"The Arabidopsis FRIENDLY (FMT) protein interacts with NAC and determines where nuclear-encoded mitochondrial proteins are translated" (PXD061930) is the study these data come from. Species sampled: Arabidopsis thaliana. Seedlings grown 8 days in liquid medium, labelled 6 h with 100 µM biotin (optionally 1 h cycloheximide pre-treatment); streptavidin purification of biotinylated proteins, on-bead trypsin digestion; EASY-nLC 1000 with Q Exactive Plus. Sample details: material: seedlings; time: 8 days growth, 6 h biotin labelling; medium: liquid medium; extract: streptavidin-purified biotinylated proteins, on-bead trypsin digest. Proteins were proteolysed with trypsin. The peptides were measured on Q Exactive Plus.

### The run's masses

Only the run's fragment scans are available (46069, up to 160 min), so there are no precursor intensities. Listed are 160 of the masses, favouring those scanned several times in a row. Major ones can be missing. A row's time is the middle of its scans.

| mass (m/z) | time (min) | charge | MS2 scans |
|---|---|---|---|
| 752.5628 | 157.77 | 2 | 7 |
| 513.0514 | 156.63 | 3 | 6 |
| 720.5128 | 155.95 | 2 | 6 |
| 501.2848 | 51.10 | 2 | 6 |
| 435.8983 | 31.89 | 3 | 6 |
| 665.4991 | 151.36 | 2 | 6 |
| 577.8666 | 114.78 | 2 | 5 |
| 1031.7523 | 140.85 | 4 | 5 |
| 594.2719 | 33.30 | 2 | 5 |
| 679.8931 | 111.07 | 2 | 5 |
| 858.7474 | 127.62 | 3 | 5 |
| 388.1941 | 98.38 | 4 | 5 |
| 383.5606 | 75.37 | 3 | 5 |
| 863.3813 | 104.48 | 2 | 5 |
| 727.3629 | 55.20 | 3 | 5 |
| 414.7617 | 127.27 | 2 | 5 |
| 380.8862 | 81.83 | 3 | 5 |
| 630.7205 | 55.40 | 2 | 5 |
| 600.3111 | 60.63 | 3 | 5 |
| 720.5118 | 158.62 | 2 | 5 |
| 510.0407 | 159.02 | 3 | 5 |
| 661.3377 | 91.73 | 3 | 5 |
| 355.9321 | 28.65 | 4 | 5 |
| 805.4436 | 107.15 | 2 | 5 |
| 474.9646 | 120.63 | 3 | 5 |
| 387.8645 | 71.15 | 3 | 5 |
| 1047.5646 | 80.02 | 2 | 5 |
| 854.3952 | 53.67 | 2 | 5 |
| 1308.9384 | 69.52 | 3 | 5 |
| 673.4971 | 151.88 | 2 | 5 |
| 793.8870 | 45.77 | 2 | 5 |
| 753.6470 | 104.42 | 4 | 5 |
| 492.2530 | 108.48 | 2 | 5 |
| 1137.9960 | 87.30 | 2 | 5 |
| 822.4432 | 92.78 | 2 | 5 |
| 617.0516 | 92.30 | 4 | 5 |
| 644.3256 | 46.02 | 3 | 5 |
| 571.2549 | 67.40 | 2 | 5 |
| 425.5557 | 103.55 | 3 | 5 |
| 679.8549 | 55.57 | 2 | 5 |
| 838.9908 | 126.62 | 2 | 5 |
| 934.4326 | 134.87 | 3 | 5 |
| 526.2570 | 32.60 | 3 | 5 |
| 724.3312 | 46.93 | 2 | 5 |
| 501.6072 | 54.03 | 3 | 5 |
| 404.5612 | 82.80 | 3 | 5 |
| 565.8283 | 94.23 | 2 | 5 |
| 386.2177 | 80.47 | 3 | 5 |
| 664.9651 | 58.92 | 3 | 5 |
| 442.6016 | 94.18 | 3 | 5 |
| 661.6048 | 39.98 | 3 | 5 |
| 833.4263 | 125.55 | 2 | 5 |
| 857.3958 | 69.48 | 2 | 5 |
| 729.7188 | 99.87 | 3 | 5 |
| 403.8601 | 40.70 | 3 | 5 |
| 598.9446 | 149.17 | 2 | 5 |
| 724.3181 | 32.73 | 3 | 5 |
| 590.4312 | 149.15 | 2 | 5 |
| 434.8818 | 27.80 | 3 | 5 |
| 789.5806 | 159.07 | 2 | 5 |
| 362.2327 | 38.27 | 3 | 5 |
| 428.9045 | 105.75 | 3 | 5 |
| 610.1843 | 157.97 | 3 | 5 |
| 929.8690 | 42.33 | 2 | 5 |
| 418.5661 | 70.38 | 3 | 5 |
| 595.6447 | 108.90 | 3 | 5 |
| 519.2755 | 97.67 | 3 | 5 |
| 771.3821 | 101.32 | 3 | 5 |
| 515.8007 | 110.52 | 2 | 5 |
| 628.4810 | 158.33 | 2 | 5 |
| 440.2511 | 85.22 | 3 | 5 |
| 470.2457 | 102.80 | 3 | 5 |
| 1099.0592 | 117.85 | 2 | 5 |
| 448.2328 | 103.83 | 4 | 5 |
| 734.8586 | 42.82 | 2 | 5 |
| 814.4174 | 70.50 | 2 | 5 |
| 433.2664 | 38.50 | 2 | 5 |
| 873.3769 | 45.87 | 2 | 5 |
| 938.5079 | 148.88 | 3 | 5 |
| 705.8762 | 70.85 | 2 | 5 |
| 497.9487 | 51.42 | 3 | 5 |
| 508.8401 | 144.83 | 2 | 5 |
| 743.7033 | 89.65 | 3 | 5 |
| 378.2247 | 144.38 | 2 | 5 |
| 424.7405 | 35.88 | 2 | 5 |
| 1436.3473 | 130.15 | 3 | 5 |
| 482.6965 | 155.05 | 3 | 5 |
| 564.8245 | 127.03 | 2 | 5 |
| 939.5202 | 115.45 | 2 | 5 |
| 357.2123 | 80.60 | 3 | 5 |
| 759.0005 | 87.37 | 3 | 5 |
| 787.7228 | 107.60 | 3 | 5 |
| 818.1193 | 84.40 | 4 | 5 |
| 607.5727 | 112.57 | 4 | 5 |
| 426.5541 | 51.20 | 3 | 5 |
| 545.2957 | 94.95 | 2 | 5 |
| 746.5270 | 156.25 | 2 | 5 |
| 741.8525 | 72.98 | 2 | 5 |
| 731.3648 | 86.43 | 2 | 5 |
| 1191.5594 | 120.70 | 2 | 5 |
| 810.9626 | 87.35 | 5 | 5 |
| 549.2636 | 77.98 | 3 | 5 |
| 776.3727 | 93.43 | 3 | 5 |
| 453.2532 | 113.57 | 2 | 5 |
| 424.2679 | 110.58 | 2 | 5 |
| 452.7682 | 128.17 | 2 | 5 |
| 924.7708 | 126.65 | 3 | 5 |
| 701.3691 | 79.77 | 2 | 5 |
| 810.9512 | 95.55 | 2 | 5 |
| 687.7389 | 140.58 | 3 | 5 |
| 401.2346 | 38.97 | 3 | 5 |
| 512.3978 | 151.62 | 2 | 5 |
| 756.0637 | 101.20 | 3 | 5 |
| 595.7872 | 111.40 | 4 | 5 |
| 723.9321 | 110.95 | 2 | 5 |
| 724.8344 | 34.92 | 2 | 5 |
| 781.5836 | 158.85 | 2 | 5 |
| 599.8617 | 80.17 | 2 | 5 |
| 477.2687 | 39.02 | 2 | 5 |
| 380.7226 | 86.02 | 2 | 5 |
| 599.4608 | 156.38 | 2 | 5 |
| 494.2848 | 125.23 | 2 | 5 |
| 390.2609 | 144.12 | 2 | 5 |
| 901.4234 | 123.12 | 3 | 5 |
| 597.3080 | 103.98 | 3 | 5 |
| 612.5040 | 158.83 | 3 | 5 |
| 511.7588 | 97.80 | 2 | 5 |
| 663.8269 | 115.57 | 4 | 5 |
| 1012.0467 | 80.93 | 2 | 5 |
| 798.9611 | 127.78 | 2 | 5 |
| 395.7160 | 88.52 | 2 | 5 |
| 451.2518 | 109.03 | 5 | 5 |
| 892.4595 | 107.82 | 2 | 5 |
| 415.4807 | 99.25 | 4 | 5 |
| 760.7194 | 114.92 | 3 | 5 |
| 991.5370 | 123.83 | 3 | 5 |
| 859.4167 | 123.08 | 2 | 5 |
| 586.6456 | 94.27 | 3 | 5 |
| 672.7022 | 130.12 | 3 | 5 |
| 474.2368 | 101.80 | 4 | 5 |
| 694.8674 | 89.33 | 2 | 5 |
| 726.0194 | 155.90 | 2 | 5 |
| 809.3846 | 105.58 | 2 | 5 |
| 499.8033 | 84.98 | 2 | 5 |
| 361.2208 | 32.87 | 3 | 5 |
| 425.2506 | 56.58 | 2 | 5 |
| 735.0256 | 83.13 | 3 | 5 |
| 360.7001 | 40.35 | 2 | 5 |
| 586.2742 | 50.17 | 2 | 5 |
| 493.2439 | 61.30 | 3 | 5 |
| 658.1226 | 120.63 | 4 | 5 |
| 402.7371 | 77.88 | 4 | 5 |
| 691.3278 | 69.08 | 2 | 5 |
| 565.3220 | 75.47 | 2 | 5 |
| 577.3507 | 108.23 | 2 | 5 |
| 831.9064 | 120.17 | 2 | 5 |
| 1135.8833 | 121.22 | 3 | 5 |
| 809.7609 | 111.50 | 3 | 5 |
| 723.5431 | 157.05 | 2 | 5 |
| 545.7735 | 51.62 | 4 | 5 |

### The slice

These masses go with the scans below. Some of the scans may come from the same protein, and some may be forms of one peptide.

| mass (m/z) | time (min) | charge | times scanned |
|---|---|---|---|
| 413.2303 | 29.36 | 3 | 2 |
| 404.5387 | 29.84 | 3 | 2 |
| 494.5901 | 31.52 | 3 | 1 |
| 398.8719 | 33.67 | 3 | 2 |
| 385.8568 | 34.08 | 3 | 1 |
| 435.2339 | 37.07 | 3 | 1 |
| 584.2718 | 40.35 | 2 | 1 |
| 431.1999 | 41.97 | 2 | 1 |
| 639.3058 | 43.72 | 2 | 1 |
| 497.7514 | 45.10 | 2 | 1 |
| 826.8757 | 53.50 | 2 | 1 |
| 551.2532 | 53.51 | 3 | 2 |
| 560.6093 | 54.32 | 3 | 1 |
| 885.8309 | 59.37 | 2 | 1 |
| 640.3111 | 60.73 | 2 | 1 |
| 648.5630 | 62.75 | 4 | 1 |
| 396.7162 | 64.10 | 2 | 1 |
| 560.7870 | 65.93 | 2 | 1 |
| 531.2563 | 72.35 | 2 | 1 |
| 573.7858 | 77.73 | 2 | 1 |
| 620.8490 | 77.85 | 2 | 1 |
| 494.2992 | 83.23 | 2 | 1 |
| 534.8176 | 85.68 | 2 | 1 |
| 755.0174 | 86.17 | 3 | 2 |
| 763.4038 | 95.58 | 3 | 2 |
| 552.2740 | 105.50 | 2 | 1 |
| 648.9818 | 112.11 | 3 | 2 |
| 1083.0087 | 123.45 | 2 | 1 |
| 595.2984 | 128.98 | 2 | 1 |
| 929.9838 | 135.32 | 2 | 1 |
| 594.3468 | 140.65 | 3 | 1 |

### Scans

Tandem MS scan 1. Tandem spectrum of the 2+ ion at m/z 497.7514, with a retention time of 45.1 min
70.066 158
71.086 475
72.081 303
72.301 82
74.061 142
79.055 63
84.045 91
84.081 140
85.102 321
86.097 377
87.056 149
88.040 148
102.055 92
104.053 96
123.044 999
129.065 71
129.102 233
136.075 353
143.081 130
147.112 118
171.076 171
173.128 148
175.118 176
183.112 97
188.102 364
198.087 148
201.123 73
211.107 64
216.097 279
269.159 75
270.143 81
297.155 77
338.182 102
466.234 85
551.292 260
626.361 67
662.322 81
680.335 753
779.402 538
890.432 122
Proposed peptides:
* NTVENVYR (confident, 99%)
Peak identities: y1 at 175.118, y2 at 338.182, y4 at 551.292, y5 at 680.335, y6 at 779.402, b2 at 216.097, y5-18 at 662.322, b2-18 at 198.087, b3-18 at 297.155, a1 at 87.056, a2 at 188.102, internal TV-28 at 173.128, internal TV-18 at 183.112, internal TV at 201.123, imm V at 72.081, imm T at 74.061, imm E-18 at 84.045, imm E at 102.055, imm Y at 136.075

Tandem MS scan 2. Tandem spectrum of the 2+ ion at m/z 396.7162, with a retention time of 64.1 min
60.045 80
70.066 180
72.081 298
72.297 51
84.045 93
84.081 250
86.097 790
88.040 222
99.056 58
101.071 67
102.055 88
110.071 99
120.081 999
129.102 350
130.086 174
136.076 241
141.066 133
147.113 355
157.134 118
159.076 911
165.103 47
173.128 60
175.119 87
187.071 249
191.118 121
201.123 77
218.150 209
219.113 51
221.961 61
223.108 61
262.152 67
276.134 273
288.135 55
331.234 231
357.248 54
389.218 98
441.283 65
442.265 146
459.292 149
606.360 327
Proposed peptides:
* DAFQLAK (confident, 99%)
Peak identities: y1 at 147.113, y2 at 218.150, y3 at 331.234, y4 at 459.292, y5 at 606.360, b2 at 187.071, y1-18 at 129.102, y1-17 at 130.086, y2-17 at 201.123, y4-18 at 441.283, y4-17 at 442.265, a1 at 88.040, a2 at 159.076, internal AF-28 at 191.118, internal AF at 219.113, internal FQ at 276.134, internal FQL at 389.218, imm Q-17 at 84.045, imm K-17 at 84.081, imm L/I at 86.097, imm Q at 101.071, imm F at 120.081

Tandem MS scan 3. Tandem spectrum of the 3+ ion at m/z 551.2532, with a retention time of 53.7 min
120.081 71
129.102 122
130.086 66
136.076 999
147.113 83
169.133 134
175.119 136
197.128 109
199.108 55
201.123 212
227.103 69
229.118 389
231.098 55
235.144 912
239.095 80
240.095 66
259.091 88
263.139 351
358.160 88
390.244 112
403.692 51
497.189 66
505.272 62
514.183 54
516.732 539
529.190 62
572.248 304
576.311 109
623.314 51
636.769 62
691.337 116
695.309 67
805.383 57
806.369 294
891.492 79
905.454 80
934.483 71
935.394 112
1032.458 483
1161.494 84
Proposed peptides:
* YVVEEPEDDADSKR (confident, 99%)
Peak identities: y1 at 175.119, y3 at 390.244, y4 at 505.272, y5 at 576.311, y6 at 691.337, y7 at 806.369, y9 at 1032.458, y9^2+ at 516.732, y10 at 1161.494, y12^2+ at 695.309, b2 at 263.139, y10-18^2+ at 572.248, y11-18^2+ at 636.769, a2 at 235.144, internal EP-28 at 199.108, internal VE-28 at 201.123, internal EP at 227.103, internal VE at 229.118, internal EE-28 at 231.098, internal EE at 259.091, internal VEE at 358.160, imm Y at 136.076

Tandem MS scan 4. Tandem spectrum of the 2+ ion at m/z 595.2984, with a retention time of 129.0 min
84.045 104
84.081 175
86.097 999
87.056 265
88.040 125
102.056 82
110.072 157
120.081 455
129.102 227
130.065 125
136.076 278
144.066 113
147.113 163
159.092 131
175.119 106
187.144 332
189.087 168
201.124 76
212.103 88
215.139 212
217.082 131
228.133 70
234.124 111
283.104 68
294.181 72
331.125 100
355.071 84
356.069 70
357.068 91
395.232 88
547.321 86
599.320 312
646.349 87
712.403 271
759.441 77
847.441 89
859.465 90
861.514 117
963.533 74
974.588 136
Proposed peptides:
* DTNFIGFTFK (confident, 99%)
Peak identities: y1 at 147.113, y2 at 294.181, y3 at 395.232, y5 at 599.320, y6 at 712.403, y7 at 859.465, b2 at 217.082, b3 at 331.125, y1-18 at 129.102, a1 at 88.040, a2 at 189.087, imm K-17 at 84.081, imm L/I at 86.097, imm N at 87.056, imm F at 120.081

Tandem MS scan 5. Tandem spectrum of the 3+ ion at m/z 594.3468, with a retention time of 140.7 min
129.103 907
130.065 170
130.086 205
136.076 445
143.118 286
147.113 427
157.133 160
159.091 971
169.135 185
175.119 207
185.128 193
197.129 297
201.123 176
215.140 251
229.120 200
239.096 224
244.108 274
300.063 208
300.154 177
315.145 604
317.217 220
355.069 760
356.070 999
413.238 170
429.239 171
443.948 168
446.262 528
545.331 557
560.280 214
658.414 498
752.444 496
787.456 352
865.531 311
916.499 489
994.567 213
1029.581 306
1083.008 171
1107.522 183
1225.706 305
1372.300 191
Proposed peptides:
* AGWLKPVLEEIVEAVK (confident, 99%)
Peak identities: y1 at 147.113, y3 at 317.217, y4 at 446.262, y5 at 545.331, y6 at 658.414, y7 at 787.456, y8 at 916.499, y9 at 1029.581, y11 at 1225.706, b3 at 315.145, b7 at 752.444, b8 at 865.531, b9 at 994.567, y1-18 at 129.103, y1-17 at 130.086, y4-17 at 429.239, internal PV-28 at 169.135, internal PV at 197.129, internal VE-28 at 201.123, internal VE at 229.120, internal GW at 244.108, internal VEA at 300.154, internal IVEA at 413.238, imm W at 159.091

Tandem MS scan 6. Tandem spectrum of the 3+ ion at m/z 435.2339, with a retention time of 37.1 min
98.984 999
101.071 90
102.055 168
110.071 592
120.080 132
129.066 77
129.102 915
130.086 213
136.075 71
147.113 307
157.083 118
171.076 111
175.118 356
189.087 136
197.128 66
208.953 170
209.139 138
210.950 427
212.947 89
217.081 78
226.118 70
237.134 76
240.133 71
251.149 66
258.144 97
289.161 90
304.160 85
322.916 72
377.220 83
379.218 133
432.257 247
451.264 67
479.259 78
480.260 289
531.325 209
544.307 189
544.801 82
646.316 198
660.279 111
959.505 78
Proposed peptides:
* TDKGEEIVKER (confident, 99%)
Peak identities: y1 at 175.118, y2 at 304.160, y3 at 432.257, y4 at 531.325, y8 at 959.505, y8^2+ at 480.260, y9^2+ at 544.307, b2 at 217.081, b6 at 660.279, a2 at 189.087, imm E at 102.055

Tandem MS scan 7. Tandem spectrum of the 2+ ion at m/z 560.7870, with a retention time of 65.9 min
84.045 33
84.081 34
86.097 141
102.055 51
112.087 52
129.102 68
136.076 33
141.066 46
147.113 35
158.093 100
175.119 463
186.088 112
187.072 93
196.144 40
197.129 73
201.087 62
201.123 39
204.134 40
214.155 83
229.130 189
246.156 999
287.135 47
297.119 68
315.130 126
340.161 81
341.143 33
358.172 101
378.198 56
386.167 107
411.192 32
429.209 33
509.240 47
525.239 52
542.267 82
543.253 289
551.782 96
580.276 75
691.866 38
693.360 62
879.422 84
Proposed peptides:
* QLGELAMSSGK (confident, 99%)
Peak identities: y1 at 147.113, y2 at 204.134, y4 at 378.198, y5 at 509.240, y6 at 580.276, y7 at 693.360, y9 at 879.422, y1-18 at 129.102, a2 at 214.155, precursor-18^2+ at 551.782, imm E-18 at 84.045, imm K-17 at 84.081, imm L/I at 86.097, imm E at 102.055

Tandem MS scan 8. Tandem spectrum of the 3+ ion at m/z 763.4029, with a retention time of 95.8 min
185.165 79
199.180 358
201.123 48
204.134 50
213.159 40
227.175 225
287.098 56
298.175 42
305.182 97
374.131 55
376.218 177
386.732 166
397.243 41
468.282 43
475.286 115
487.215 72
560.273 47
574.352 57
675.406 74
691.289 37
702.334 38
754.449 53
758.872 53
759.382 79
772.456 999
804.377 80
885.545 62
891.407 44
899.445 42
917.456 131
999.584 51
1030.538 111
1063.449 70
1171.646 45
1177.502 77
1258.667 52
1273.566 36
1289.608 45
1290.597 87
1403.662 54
Proposed peptides:
* ILSSDKDSALSGDNLPTVVATGK (confident, 99%)
Peak identities: y2 at 204.134, y3 at 305.182, y4 at 376.218, y5 at 475.286, y6 at 574.352, y7 at 675.406, y8 at 772.456, y8^2+ at 386.732, y9 at 885.545, y10 at 999.584, y13 at 1258.667, b2 at 227.175, b7 at 759.382, b9 at 917.456, b10 at 1030.538, b13 at 1289.608, b14 at 1403.662, b14^2+ at 702.334, b15^2+ at 758.872, y8-18 at 754.449, b9-18 at 899.445, a2 at 199.180, internal LS at 201.123, internal GDN at 287.098, internal PTV at 298.175, internal SGDN at 374.131, internal PTVV at 397.243, internal PTVVA at 468.282

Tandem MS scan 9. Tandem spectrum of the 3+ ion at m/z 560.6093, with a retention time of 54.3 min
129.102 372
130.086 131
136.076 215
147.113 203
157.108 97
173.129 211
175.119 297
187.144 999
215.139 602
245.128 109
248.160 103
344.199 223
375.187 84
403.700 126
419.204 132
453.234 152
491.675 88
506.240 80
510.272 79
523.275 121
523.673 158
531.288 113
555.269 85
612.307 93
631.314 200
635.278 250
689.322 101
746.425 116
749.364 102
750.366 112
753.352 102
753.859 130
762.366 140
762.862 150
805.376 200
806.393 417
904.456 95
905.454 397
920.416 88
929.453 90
Proposed peptides:
* RFDSEVSGDREVQR (confident, 99%)
Peak identities: y1 at 175.119, y4 at 531.288, y5^2+ at 344.199, y9^2+ at 523.275, y11^2+ at 631.314, y13^2+ at 762.366, b3 at 419.204, b4 at 506.240, b5 at 635.278, b12^2+ at 689.322, b13^2+ at 753.352, y1-18 at 157.108, y8-17 at 929.453, b13^2+ M+1 at 753.859, y13^2+ M+1 at 762.862

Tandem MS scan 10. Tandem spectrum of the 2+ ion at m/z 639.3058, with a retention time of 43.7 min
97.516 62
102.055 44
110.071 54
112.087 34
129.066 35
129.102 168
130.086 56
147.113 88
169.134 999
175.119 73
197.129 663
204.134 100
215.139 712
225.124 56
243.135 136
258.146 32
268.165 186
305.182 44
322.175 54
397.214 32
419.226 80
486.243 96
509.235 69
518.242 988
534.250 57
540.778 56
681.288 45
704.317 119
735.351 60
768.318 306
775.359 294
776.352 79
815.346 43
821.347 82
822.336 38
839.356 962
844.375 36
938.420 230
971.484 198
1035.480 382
Proposed peptides:
* EIPVASM(ox)DNTGK (confident, 99%)
Peak identities: y1 at 147.113, y2 at 204.134, y3 at 305.182, y4 at 419.226, y5 at 534.250, y6 at 681.288, y7 at 768.318, y8 at 839.356, y9 at 938.420, y10 at 1035.480, y10^2+ at 518.242, b2 at 243.135, y1-18 at 129.102, y1-17 at 130.086, y7-64 at 704.317, y8-64 at 775.359, y8-18 at 821.347, y8-17 at 822.336, y10-64 at 971.484, y10-64^2+ at 486.243, y10-18^2+ at 509.235, b2-18 at 225.124, b3-18 at 322.175, a1 at 102.055, a2 at 215.139, internal PV-28 at 169.134, internal PV at 197.129, internal VAS at 258.146, internal PVA at 268.165

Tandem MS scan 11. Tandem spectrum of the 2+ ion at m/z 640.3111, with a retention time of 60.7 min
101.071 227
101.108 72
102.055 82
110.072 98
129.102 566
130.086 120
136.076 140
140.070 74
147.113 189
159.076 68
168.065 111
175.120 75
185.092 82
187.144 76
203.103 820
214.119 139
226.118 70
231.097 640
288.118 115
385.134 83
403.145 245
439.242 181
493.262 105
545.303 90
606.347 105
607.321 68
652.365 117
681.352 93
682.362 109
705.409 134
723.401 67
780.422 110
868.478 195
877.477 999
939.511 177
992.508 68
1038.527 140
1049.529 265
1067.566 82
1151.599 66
Proposed peptides:
* TEGDPGAAGYTIK (confident, 99%)
Peak identities: y1 at 147.113, y6 at 652.365, y7 at 723.401, y8 at 780.422, y9 at 877.477, y9^2+ at 439.242, y10 at 992.508, y11 at 1049.529, b2 at 231.097, b3 at 288.118, b4 at 403.145, y1-18 at 129.102, y1-17 at 130.086, b4-18 at 385.134, a2 at 203.103, internal PGA at 226.118, imm K at 101.108, imm E at 102.055, imm Y at 136.076
Probable co-eluting peptide: VNQAYVIGTSTK, 2+, precursor 640.85. Ions: b2 at 214.119, y5 at 493.262, y6 at 606.347, y7 at 705.409, y8 at 868.478, y9 at 939.511, y10 at 1067.566

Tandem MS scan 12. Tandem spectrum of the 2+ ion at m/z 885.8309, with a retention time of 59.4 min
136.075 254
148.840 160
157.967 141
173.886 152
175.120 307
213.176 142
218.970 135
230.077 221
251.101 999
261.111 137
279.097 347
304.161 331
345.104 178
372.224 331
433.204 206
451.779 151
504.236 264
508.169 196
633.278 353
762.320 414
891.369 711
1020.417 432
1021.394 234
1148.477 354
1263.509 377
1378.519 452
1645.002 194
Proposed peptides:
* DYNDDQEEEEAEER (confident, 99%)
Peak identities: y1 at 175.120, y2 at 304.161, y3 at 433.204, y4 at 504.236, y5 at 633.278, y6 at 762.320, y7 at 891.369, y8 at 1020.417, y9 at 1148.477, y10 at 1263.509, y11 at 1378.519, b2 at 279.097, b4 at 508.169, a2 at 251.101, internal ND at 230.077, internal NDD at 345.104, imm Y at 136.075

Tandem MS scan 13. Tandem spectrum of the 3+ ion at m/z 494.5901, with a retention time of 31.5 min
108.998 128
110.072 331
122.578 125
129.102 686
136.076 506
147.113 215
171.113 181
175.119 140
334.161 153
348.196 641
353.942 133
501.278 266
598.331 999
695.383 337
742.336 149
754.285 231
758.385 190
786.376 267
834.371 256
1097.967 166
Proposed peptides:
* TPSRDQTPPASPAR picked at isotope +1 (probable, 90%)
Peak identities: y1 at 175.119, y5 at 501.278, y6 at 598.331, y7 at 695.383, y7^2+ at 348.196, b7 at 786.376, b6-18^2+ at 334.161, a2 at 171.113

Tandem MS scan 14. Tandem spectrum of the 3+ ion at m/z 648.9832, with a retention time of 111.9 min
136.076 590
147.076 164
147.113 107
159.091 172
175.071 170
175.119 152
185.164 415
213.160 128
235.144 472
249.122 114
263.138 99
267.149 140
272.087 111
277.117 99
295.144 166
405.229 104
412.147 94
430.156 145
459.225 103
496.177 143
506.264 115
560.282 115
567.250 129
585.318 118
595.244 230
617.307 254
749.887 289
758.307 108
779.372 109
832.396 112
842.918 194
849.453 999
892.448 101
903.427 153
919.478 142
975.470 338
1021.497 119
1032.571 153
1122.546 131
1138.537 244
Proposed peptides:
* LVGADDHVYPNFPDVMR (probable, 90%)
Peak identities: y1 at 175.119, y3 at 405.229, y5 at 617.307, y8 at 975.470, y9 at 1138.537, b2 at 213.160, a2 at 185.164, internal FPDV at 459.225, imm Y at 136.076

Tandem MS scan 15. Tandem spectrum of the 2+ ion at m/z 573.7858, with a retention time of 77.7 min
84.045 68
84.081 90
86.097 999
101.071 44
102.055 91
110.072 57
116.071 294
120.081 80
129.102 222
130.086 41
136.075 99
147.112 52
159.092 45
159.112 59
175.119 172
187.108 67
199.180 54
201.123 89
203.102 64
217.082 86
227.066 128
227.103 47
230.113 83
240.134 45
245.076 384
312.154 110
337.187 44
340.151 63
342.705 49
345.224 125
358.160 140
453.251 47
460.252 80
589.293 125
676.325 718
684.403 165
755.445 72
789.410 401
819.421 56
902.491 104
Proposed peptides:
* EDILSEDVAR (confident, 99%)
Peak identities: y1 at 175.119, y3 at 345.224, y4 at 460.252, y5 at 589.293, y6 at 676.325, y7 at 789.410, y8 at 902.491, b2 at 245.076, b3 at 358.160, b2-18 at 227.066, b3-18 at 340.151, a1 at 102.055, a2 at 217.082, internal LS at 201.123, imm E-18 at 84.045, imm L/I at 86.097

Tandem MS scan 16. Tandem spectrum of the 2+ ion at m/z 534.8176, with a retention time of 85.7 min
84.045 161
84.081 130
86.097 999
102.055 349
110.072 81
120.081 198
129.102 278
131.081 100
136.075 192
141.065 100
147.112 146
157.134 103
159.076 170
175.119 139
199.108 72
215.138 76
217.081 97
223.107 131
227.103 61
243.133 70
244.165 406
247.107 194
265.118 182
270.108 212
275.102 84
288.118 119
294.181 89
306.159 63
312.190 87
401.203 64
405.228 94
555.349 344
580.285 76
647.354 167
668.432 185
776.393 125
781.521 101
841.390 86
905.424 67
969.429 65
Proposed peptides:
* ASEILPTIPK (confident, 99%)
Peak identities: y1 at 147.112, y2 at 244.165, y5 at 555.349, y6 at 668.432, y7 at 781.521, b2 at 159.076, b3 at 288.118, b4 at 401.203, y1-18 at 129.102, b2-18 at 141.065, b3-18 at 270.108, a2 at 131.081, internal PT at 199.108, internal TI at 215.138, internal SE at 217.081, internal EI at 243.133, internal LPT-18 at 294.181, internal LPT at 312.190, imm E-18 at 84.045, imm K-17 at 84.081, imm L/I at 86.097, imm E at 102.055

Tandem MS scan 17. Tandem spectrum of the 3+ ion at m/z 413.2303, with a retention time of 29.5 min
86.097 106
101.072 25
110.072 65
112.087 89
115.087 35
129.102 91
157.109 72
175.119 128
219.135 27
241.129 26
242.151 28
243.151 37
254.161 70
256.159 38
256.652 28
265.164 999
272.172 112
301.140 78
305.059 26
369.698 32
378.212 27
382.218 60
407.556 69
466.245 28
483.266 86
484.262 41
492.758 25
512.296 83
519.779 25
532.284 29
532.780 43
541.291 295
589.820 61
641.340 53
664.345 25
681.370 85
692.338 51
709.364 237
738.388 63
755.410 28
Proposed peptides:
* RPQTPETRPR (confident, 99%)
Peak identities: y1 at 175.119, y2 at 272.172, y4^2+ at 265.164, y6 at 755.410, y6^2+ at 378.212, y9^2+ at 541.291, b2 at 254.161, b3 at 382.218, b4 at 483.266, b6 at 709.364, b9^2+ at 532.284, y1-18 at 157.109, y4-17 at 512.296, y4-18^2+ at 256.159, y4-17^2+ at 256.652, y5-17 at 641.340, y6-17 at 738.388, y6-17^2+ at 369.698, y9-17^2+ at 532.780, b4-17 at 466.245, b6-17 at 692.338, a6 at 681.370, precursor-17^3+ at 407.556, imm Q at 101.072, imm R-17 at 112.087

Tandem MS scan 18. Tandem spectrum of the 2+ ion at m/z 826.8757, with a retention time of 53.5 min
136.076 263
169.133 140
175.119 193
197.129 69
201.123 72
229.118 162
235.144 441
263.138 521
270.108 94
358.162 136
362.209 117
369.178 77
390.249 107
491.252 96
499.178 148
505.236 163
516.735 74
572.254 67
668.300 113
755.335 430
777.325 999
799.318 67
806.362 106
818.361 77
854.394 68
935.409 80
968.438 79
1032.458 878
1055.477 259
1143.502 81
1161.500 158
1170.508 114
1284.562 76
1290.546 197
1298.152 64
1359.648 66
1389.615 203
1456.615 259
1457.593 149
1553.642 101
Proposed peptides:
* YVVEEPEDDADSKR picked at isotope +1 (confident, 99%)
Peak identities: y1 at 175.119, y3 at 390.249, y7 at 806.362, y8 at 935.409, y9 at 1032.458, y9^2+ at 516.735, y10 at 1161.500, y11 at 1290.546, y12 at 1389.615, b2 at 263.138, b3 at 362.209, b4 at 491.252, y10-18 at 1143.502, y10-18^2+ at 572.254, a2 at 235.144, internal VE-28 at 201.123, internal VE at 229.118, internal VEE at 358.162, imm Y at 136.076

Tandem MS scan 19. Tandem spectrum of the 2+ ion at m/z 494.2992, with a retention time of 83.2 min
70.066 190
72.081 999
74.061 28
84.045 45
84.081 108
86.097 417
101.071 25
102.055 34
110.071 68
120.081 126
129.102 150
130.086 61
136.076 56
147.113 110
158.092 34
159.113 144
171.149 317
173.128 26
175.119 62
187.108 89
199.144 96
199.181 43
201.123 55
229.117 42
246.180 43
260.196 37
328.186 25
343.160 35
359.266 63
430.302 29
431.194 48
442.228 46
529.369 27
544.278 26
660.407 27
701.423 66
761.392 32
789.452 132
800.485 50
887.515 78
Proposed peptides:
* VVEMVAIVK (confident, 99%)
Peak identities: y1 at 147.113, y2 at 246.180, y3 at 359.266, y4 at 430.302, y5 at 529.369, y6 at 660.407, y7 at 789.452, b2 at 199.144, b3 at 328.186, y1-18 at 129.102, y1-17 at 130.086, a2 at 171.149, internal VE-28 at 201.123, internal VE at 229.117, internal EMVA at 431.194, imm V at 72.081, imm E-18 at 84.045, imm K-17 at 84.081, imm L/I at 86.097, imm E at 102.055

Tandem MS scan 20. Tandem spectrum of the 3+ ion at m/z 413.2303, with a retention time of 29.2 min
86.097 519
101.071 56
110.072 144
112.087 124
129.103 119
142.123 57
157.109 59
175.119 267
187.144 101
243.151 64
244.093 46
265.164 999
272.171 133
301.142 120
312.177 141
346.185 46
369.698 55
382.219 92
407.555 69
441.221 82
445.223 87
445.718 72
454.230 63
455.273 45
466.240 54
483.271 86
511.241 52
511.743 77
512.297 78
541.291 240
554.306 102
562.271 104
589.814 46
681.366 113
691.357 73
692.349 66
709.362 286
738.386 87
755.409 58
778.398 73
The same precursor as scan 17 and at about the same time. Recurring here: that scan's b3, b4, b6, y1, y2, y4^2+, y6 and y9^2+.
Proposed peptides:
* RPQTPETRPR (confident, 99%)
Peak identities: y1 at 175.119, y2 at 272.171, y4^2+ at 265.164, y6 at 755.409, y9^2+ at 541.291, b3 at 382.219, b4 at 483.271, b6 at 709.362, y1-18 at 157.109, y4-17 at 512.297, y6-17 at 738.386, y6-17^2+ at 369.698, b4-17 at 466.240, b6-18 at 691.357, a4 at 455.273, a6 at 681.366, precursor-17^3+ at 407.555, imm Q at 101.071, imm R-17 at 112.087

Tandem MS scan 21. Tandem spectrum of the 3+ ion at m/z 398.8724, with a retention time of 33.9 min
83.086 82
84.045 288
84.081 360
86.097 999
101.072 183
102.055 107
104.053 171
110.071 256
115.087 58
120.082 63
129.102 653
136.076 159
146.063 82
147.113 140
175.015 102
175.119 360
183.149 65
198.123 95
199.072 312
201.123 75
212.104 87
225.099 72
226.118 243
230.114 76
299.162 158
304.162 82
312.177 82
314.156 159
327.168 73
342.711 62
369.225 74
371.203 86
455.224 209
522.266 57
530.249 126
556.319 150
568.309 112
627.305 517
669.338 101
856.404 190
Proposed peptides:
* IPQTQPMSHR (confident, 99%)
Peak identities: y1 at 175.119, y2 at 312.177, y4 at 530.249, y5 at 627.305, y5^2+ at 314.156, y7 at 856.404, b5 at 568.309, a2 at 183.149, internal PQ-28 at 198.123, internal QT-18 at 212.104, internal SH at 225.099, internal PQ at 226.118, internal QT at 230.114, internal PQT at 327.168, internal PQTQ at 455.224, imm Q-17 at 84.045, imm L/I at 86.097, imm Q at 101.072, imm M at 104.053, imm H at 110.071

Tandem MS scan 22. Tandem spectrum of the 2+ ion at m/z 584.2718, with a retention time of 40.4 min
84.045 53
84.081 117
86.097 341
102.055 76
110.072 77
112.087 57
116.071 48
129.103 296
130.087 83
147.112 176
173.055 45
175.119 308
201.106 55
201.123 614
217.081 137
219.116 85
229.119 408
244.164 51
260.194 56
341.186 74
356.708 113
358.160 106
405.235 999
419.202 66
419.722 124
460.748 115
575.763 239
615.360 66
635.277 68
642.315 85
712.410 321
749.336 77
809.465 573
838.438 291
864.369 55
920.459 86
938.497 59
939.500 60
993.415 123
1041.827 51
Against scan 9, this peptide measures about 512.28 Da lighter. The peaks in common include that scan's b3, b5 and y1.
Proposed peptides:
* RFDSEVSGDR (possible, 60%)
* other (possible, 40%)
Peak identities: y1 at 175.119, y7 at 749.336, y8 at 864.369, b3 at 419.202, b5 at 635.277, b9 at 993.415, precursor-17^2+ at 575.763, imm E-18 at 84.045, imm E at 102.055, imm R-17 at 112.087

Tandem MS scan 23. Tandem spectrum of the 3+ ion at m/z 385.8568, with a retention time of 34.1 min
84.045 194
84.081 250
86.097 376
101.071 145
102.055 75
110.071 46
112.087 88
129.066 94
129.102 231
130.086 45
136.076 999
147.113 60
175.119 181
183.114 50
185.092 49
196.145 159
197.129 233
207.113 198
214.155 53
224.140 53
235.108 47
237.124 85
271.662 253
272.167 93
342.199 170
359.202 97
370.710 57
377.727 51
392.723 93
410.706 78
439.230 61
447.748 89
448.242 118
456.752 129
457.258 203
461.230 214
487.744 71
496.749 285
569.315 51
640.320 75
Proposed peptides:
* YATYDNRPR (confident, 99%)
Peak identities: y1 at 175.119, y4^2+ at 271.662, y6^2+ at 410.706, y7^2+ at 461.230, y8^2+ at 496.749, b2 at 235.108, y5-17 at 640.320, y8-18^2+ at 487.744, a2 at 207.113, imm R-17 at 112.087, imm Y at 136.076

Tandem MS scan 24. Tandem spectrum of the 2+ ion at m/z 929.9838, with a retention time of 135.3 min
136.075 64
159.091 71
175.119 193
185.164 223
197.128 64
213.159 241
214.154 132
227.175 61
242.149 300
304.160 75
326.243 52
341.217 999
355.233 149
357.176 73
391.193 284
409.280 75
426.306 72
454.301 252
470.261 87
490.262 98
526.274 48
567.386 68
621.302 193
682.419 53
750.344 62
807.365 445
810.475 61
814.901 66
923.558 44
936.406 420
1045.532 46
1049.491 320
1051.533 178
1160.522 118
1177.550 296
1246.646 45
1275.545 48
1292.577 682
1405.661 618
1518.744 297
Proposed peptides:
* VLQILDQLEGEMVSER (confident, 99%)
Peak identities: y1 at 175.119, y2 at 304.160, y3 at 391.193, y4 at 490.262, y5 at 621.302, y6 at 750.344, y7 at 807.365, y8 at 936.406, y9 at 1049.491, y10 at 1177.550, y11 at 1292.577, y12 at 1405.661, y13 at 1518.744, b2 at 213.159, b3 at 341.217, b4 at 454.301, b5 at 567.386, b7 at 810.475, b8 at 923.558, y10-17 at 1160.522, y11-17 at 1275.545, y14-18^2+ at 814.901, a2 at 185.164, a4 at 426.306, internal LQ-28 at 214.154, internal IL at 227.175, internal LQ at 242.149, internal LQI at 355.233, internal LDQ at 357.176, internal QILD at 470.261

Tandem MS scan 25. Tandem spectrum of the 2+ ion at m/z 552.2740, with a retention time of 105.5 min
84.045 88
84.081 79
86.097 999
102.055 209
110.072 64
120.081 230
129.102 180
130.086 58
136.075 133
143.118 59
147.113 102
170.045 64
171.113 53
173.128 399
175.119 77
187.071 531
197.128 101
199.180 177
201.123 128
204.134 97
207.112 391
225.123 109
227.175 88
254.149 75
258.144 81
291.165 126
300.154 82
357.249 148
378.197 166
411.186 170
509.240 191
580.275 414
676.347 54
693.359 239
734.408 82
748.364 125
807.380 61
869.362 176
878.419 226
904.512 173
Relative to scan 7, the neutral mass is about 17.03 Da lighter. The peaks in common include scan 7's y1, y2, y4, y5, y6 and y7.
Proposed peptides:
* (pyro)-QLGELAMSSGK (confident, 99%)
Peak identities: y1 at 147.113, y2 at 204.134, y3 at 291.165, y4 at 378.197, y5 at 509.240, y6 at 580.275, y7 at 693.359, b2 at 225.123, b4 at 411.186, y1-18 at 129.102, y1-17 at 130.086, b2-18 at 207.112, a1 at 84.045, a2 at 197.128, a3 at 254.149, internal LG-28 at 143.118, internal LG at 171.113, internal GE at 187.071, internal LGE at 300.154, imm K-17 at 84.081, imm L/I at 86.097, imm E at 102.055
Probable co-eluting peptide: SLGIEFTPIK, 2+, precursor 552.82. Ions: b2 at 201.123, b3 at 258.144, y3 at 357.249, y6 at 734.408, y8 at 904.512

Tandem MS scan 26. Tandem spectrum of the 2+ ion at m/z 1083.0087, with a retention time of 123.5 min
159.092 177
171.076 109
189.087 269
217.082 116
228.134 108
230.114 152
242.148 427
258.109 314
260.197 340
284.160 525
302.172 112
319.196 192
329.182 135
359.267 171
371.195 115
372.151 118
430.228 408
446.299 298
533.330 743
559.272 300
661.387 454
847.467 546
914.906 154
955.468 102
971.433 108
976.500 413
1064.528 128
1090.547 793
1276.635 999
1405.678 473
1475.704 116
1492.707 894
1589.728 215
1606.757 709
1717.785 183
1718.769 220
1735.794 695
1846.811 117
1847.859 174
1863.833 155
Proposed peptides:
* TSLQENSEWNEWQSSVLK (confident, 99%)
Peak identities: y2 at 260.197, y3 at 359.267, y4 at 446.299, y5 at 533.330, y6 at 661.387, y7 at 847.467, y8 at 976.500, y9 at 1090.547, y10 at 1276.635, y11 at 1405.678, y12 at 1492.707, y13 at 1606.757, y14 at 1735.794, y15 at 1863.833, b2 at 189.087, b3 at 302.172, b4 at 430.228, b5 at 559.272, y13-17 at 1589.728, y14-18 at 1717.785, y14-17 at 1718.769, y15-17 at 1846.811, b2-18 at 171.076, b3-18 at 284.160, internal SE at 217.082, internal QE-28 at 230.114, internal LQ at 242.148, internal QE at 258.109, internal SLQ at 329.182, internal LQE at 371.195, internal QEN at 372.151, imm W at 159.092

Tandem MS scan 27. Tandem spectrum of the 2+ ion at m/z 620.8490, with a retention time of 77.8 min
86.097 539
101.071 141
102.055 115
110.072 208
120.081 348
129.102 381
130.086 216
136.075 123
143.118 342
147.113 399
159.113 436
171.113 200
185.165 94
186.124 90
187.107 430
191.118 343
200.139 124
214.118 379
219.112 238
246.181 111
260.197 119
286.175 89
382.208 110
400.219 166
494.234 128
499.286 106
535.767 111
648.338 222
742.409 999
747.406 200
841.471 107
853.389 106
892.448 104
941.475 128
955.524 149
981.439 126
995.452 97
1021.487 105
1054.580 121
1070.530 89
Proposed peptides:
* SVVNVPAGLEQK (probable, 90%)
Peak identities: y1 at 147.113, y7 at 742.409, y8 at 841.471, y9 at 955.524, y10 at 1054.580, b2 at 187.107, b3 at 286.175, b4 at 400.219, b5 at 499.286, y1-18 at 129.102, y1-17 at 130.086, b4-18 at 382.208, a2 at 159.113, internal VN-28 at 186.124, internal VN at 214.118, imm L/I at 86.097, imm Q at 101.071, imm E at 102.055
Probable co-eluting peptide: GLEGHVMEQLK, 2+, precursor 620.82. Ions: b2 at 171.113, y2 at 260.197, b5 at 494.234, y5 at 648.338, y6 at 747.406, b8 at 853.389, b9 at 981.439, y9 at 1070.530

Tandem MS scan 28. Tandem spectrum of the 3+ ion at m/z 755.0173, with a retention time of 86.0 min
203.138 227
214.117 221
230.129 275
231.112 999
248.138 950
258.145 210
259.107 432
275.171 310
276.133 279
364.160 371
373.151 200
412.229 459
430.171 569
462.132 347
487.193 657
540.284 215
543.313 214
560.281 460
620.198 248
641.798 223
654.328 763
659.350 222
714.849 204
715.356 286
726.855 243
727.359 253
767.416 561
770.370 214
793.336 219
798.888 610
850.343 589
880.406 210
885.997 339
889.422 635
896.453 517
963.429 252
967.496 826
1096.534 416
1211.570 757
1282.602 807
Proposed peptides:
* QFGGGGYGSGLADEAELNQHQK (confident, 99%)
Peak identities: y2 at 275.171, y3 at 412.229, y4 at 540.284, y5 at 654.328, y6 at 767.416, y7 at 896.453, y8 at 967.496, y9 at 1096.534, y10 at 1211.570, y11 at 1282.602, y11^2+ at 641.798, y13^2+ at 726.855, y14^2+ at 770.370, y15^2+ at 798.888, y16^2+ at 880.406, b2 at 276.133, y2-17 at 258.145, b2-17 at 259.107, b4-17 at 373.151, b5-17 at 430.171, b6-17 at 487.193, b9-18 at 793.336, b10-18 at 850.343, b11-18 at 963.429, a2 at 248.138, y13^2+ M+1 at 727.359

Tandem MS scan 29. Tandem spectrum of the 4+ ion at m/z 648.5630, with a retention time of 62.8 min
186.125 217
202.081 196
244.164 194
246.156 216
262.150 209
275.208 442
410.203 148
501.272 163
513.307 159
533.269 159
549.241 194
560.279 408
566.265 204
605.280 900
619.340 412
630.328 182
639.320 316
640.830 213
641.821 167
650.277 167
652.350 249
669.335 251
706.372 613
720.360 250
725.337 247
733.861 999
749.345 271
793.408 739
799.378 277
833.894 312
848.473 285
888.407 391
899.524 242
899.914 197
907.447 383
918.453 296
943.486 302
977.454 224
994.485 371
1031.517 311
Proposed peptides:
* KGTVGLETIHEDGEMSNSSTQDKK (probable, 90%)
Peak identities: y2 at 275.208, y5 at 619.340, y6 at 706.372, y7 at 793.408, y8 at 907.447, y9 at 994.485, b2 at 186.125, b9 at 899.524, b12^2+ at 640.830, b13^2+ at 669.335, b14^2+ at 733.861, b15^2+ at 799.378, b17^2+ at 899.914, y4-17 at 501.272, y9-17 at 977.454, b14-17^2+ at 725.337, b16-18^2+ at 833.894, internal SN at 202.081

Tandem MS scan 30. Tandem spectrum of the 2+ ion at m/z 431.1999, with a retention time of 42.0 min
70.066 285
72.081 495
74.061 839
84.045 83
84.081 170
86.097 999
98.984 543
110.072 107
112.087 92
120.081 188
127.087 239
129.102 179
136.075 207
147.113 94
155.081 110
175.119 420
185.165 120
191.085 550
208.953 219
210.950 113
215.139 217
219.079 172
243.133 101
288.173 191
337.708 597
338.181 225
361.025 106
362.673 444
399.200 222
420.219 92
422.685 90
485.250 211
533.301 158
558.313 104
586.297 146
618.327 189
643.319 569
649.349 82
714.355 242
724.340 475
Proposed peptides:
* M(ox)AYAFSR (probable, 90%)
Peak identities: y1 at 175.119, y5 at 643.319, y6 at 714.355, b2 at 219.079, b2-64 at 155.081, a2 at 191.085, precursor-64^2+ at 399.200, precursor-17^2+ at 422.685, imm R-17 at 112.087, imm F at 120.081, imm Y at 136.075

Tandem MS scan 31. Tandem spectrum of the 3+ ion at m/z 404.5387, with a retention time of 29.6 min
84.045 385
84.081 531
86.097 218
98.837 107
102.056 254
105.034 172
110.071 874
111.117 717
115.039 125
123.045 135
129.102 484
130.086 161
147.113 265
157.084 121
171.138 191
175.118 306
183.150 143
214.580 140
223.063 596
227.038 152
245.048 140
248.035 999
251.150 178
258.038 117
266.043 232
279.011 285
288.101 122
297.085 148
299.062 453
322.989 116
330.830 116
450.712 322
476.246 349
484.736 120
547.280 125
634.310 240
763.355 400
Proposed peptides:
* TPIHESAATER (confident, 99%)
Peak identities: y1 at 175.118, y4 at 476.246, y5 at 547.280, y6 at 634.310, y7 at 763.355, y8^2+ at 450.712, imm E-18 at 84.045, imm L/I at 86.097, imm E at 102.056, imm H at 110.071

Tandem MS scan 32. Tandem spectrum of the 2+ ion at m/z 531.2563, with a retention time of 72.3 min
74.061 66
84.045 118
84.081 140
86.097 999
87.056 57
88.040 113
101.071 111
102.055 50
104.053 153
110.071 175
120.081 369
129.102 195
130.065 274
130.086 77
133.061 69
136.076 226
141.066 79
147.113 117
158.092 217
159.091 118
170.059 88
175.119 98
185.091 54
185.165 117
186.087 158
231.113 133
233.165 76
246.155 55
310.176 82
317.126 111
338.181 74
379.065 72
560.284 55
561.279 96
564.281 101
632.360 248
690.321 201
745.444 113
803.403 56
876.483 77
Proposed peptides:
* (pyro)-QFIENHYK (confident, 99%)
Peak identities: y1 at 147.113, y2 at 310.176, y4 at 561.279, y5 at 690.321, y6 at 803.403, y1-18 at 129.102, y1-17 at 130.086, a1 at 84.045, a2 at 231.113, imm K-17 at 84.081, imm L/I at 86.097, imm N at 87.056, imm Q at 101.071, imm E at 102.055, imm H at 110.071, imm F at 120.081, imm Y at 136.076

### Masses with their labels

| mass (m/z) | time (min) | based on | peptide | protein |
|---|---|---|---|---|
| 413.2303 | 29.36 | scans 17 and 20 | RPQTPETRPR | hypothetical protein (A0A7G2EBR4) |
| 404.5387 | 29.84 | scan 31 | TPIHESAATER | hypothetical protein (A0A7G2EBR4) |
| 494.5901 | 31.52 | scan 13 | TPSRDQTPPASPAR picked at isotope +1 | hypothetical protein (A0A7G2EBR4) |
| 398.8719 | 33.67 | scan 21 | IPQTQPMSHR | hypothetical protein (A0A7G2EBR4) |
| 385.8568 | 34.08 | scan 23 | YATYDNRPR | hypothetical protein (A0A7G2EBR4) |
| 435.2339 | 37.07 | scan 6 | TDKGEEIVKER | STT3A |
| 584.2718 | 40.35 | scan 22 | RFDSEVSGDR (uncertain) | RPT5A (or a close relative), if the peptide is right |
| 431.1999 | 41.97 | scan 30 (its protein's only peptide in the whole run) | M(ox)AYAFSR | BAT1 (rests on one peptide) |
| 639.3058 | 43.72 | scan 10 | EIPVASM(ox)DNTGK | At1g52360 |
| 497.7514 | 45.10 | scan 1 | NTVENVYR | Uncharacterized protein At2g28360 (Q9SKN4) |
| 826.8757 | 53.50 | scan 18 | YVVEEPEDDADSKR picked at isotope +1 | Uncharacterized protein At2g28360 (Q9SKN4) |
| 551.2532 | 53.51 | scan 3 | YVVEEPEDDADSKR | Uncharacterized protein At2g28360 (Q9SKN4) |
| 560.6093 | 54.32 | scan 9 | RFDSEVSGDREVQR | RPT5A (or a close relative) |
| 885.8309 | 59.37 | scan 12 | DYNDDQEEEEAEER | IYO |
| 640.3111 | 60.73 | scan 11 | TEGDPGAAGYTIK | IYO |
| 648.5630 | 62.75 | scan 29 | KGTVGLETIHEDGEMSNSSTQDKK | IYO |
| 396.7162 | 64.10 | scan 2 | DAFQLAK | RPT5A |
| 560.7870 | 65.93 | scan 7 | QLGELAMSSGK | At1g52360 (or a close relative) |
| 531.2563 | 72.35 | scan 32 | (pyro)-QFIENHYK | MYH9.10 |
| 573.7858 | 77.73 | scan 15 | EDILSEDVAR | MYH9.10 |
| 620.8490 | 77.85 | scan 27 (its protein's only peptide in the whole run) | SVVNVPAGLEQK | ACT (rests on one peptide) |
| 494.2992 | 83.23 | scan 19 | VVEMVAIVK | hypothetical protein (A0A7G2EBR4) |
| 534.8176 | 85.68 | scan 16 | ASEILPTIPK | At1g52360 |
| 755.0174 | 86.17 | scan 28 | QFGGGGYGSGLADEAELNQHQK | SH3P2 |
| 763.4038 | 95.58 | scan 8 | ILSSDKDSALSGDNLPTVVATGK | Uncharacterized protein At2g28360 (Q9SKN4) |
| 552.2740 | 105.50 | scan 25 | (pyro)-QLGELAMSSGK | At1g52360 (or a close relative) |
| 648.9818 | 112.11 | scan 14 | LVGADDHVYPNFPDVMR | Uncharacterized protein At2g28360 (Q9SKN4) |
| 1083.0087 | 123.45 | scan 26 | TSLQENSEWNEWQSSVLK | Uncharacterized protein At2g28360 (Q9SKN4) |
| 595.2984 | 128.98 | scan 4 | DTNFIGFTFK | MYH9.10 |
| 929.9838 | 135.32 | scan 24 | VLQILDQLEGEMVSER | SH3P2 |
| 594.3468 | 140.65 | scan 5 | AGWLKPVLEEIVEAVK | hypothetical protein (A0A7G2EBR4) |

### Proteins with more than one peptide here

- Scans 1, 3, 8, 14, 18 and 26: 5 peptides of Uncharacterized protein At2g28360 (Q9SKN4). These scans cover residues 112-125, 221-237, 464-486, 516-533 and 536-543 of its 826 residues.
- Scans 2 and 9: 2 peptides of 26S proteasome regulatory subunit 6A homolog A (RPT5A, Q9SEI2). These scans cover residues 255-261 and 280-293 of its 424 residues. 1 of the peptides could also come from a close relative. Scan 22 may belong here too.
- Scans 4, 15 and 32: 3 peptides of non-specific serine/threonine protein kinase (MYH9.10, F4KFD4). These scans cover residues 38-45, 194-203 and 459-468 of its 516 residues.
- Scans 5, 13, 17, 19, 20, 21, 23 and 31: 7 peptides of hypothetical protein (AT9943_LOCUS7267, A0A7G2EBR4). These scans cover residues 49-62, 214-223, 229-248, 343-352, 627-635 and 644-659 of its 1048 residues.
- Scans 7, 10, 16 and 25: 3 peptides of Coatomer subunit beta'-2 (At1g52360, Q9C827). These scans cover residues 302-313, 607-616 and 673-683 of its 926 residues. 1 of the peptides could also come from a close relative.
- Scans 11, 12 and 29: 3 peptides of Transcriptional elongation regulator MINIYO (IYO, Q8GYU3). These scans cover residues 72-85, 356-368 and 1106-1129 of its 1465 residues.
- Scans 24 and 28: 2 peptides of SH3 domain-containing protein 2 (SH3P2, Q8VWF1). These scans cover residues 25-46 and 244-259 of its 368 residues.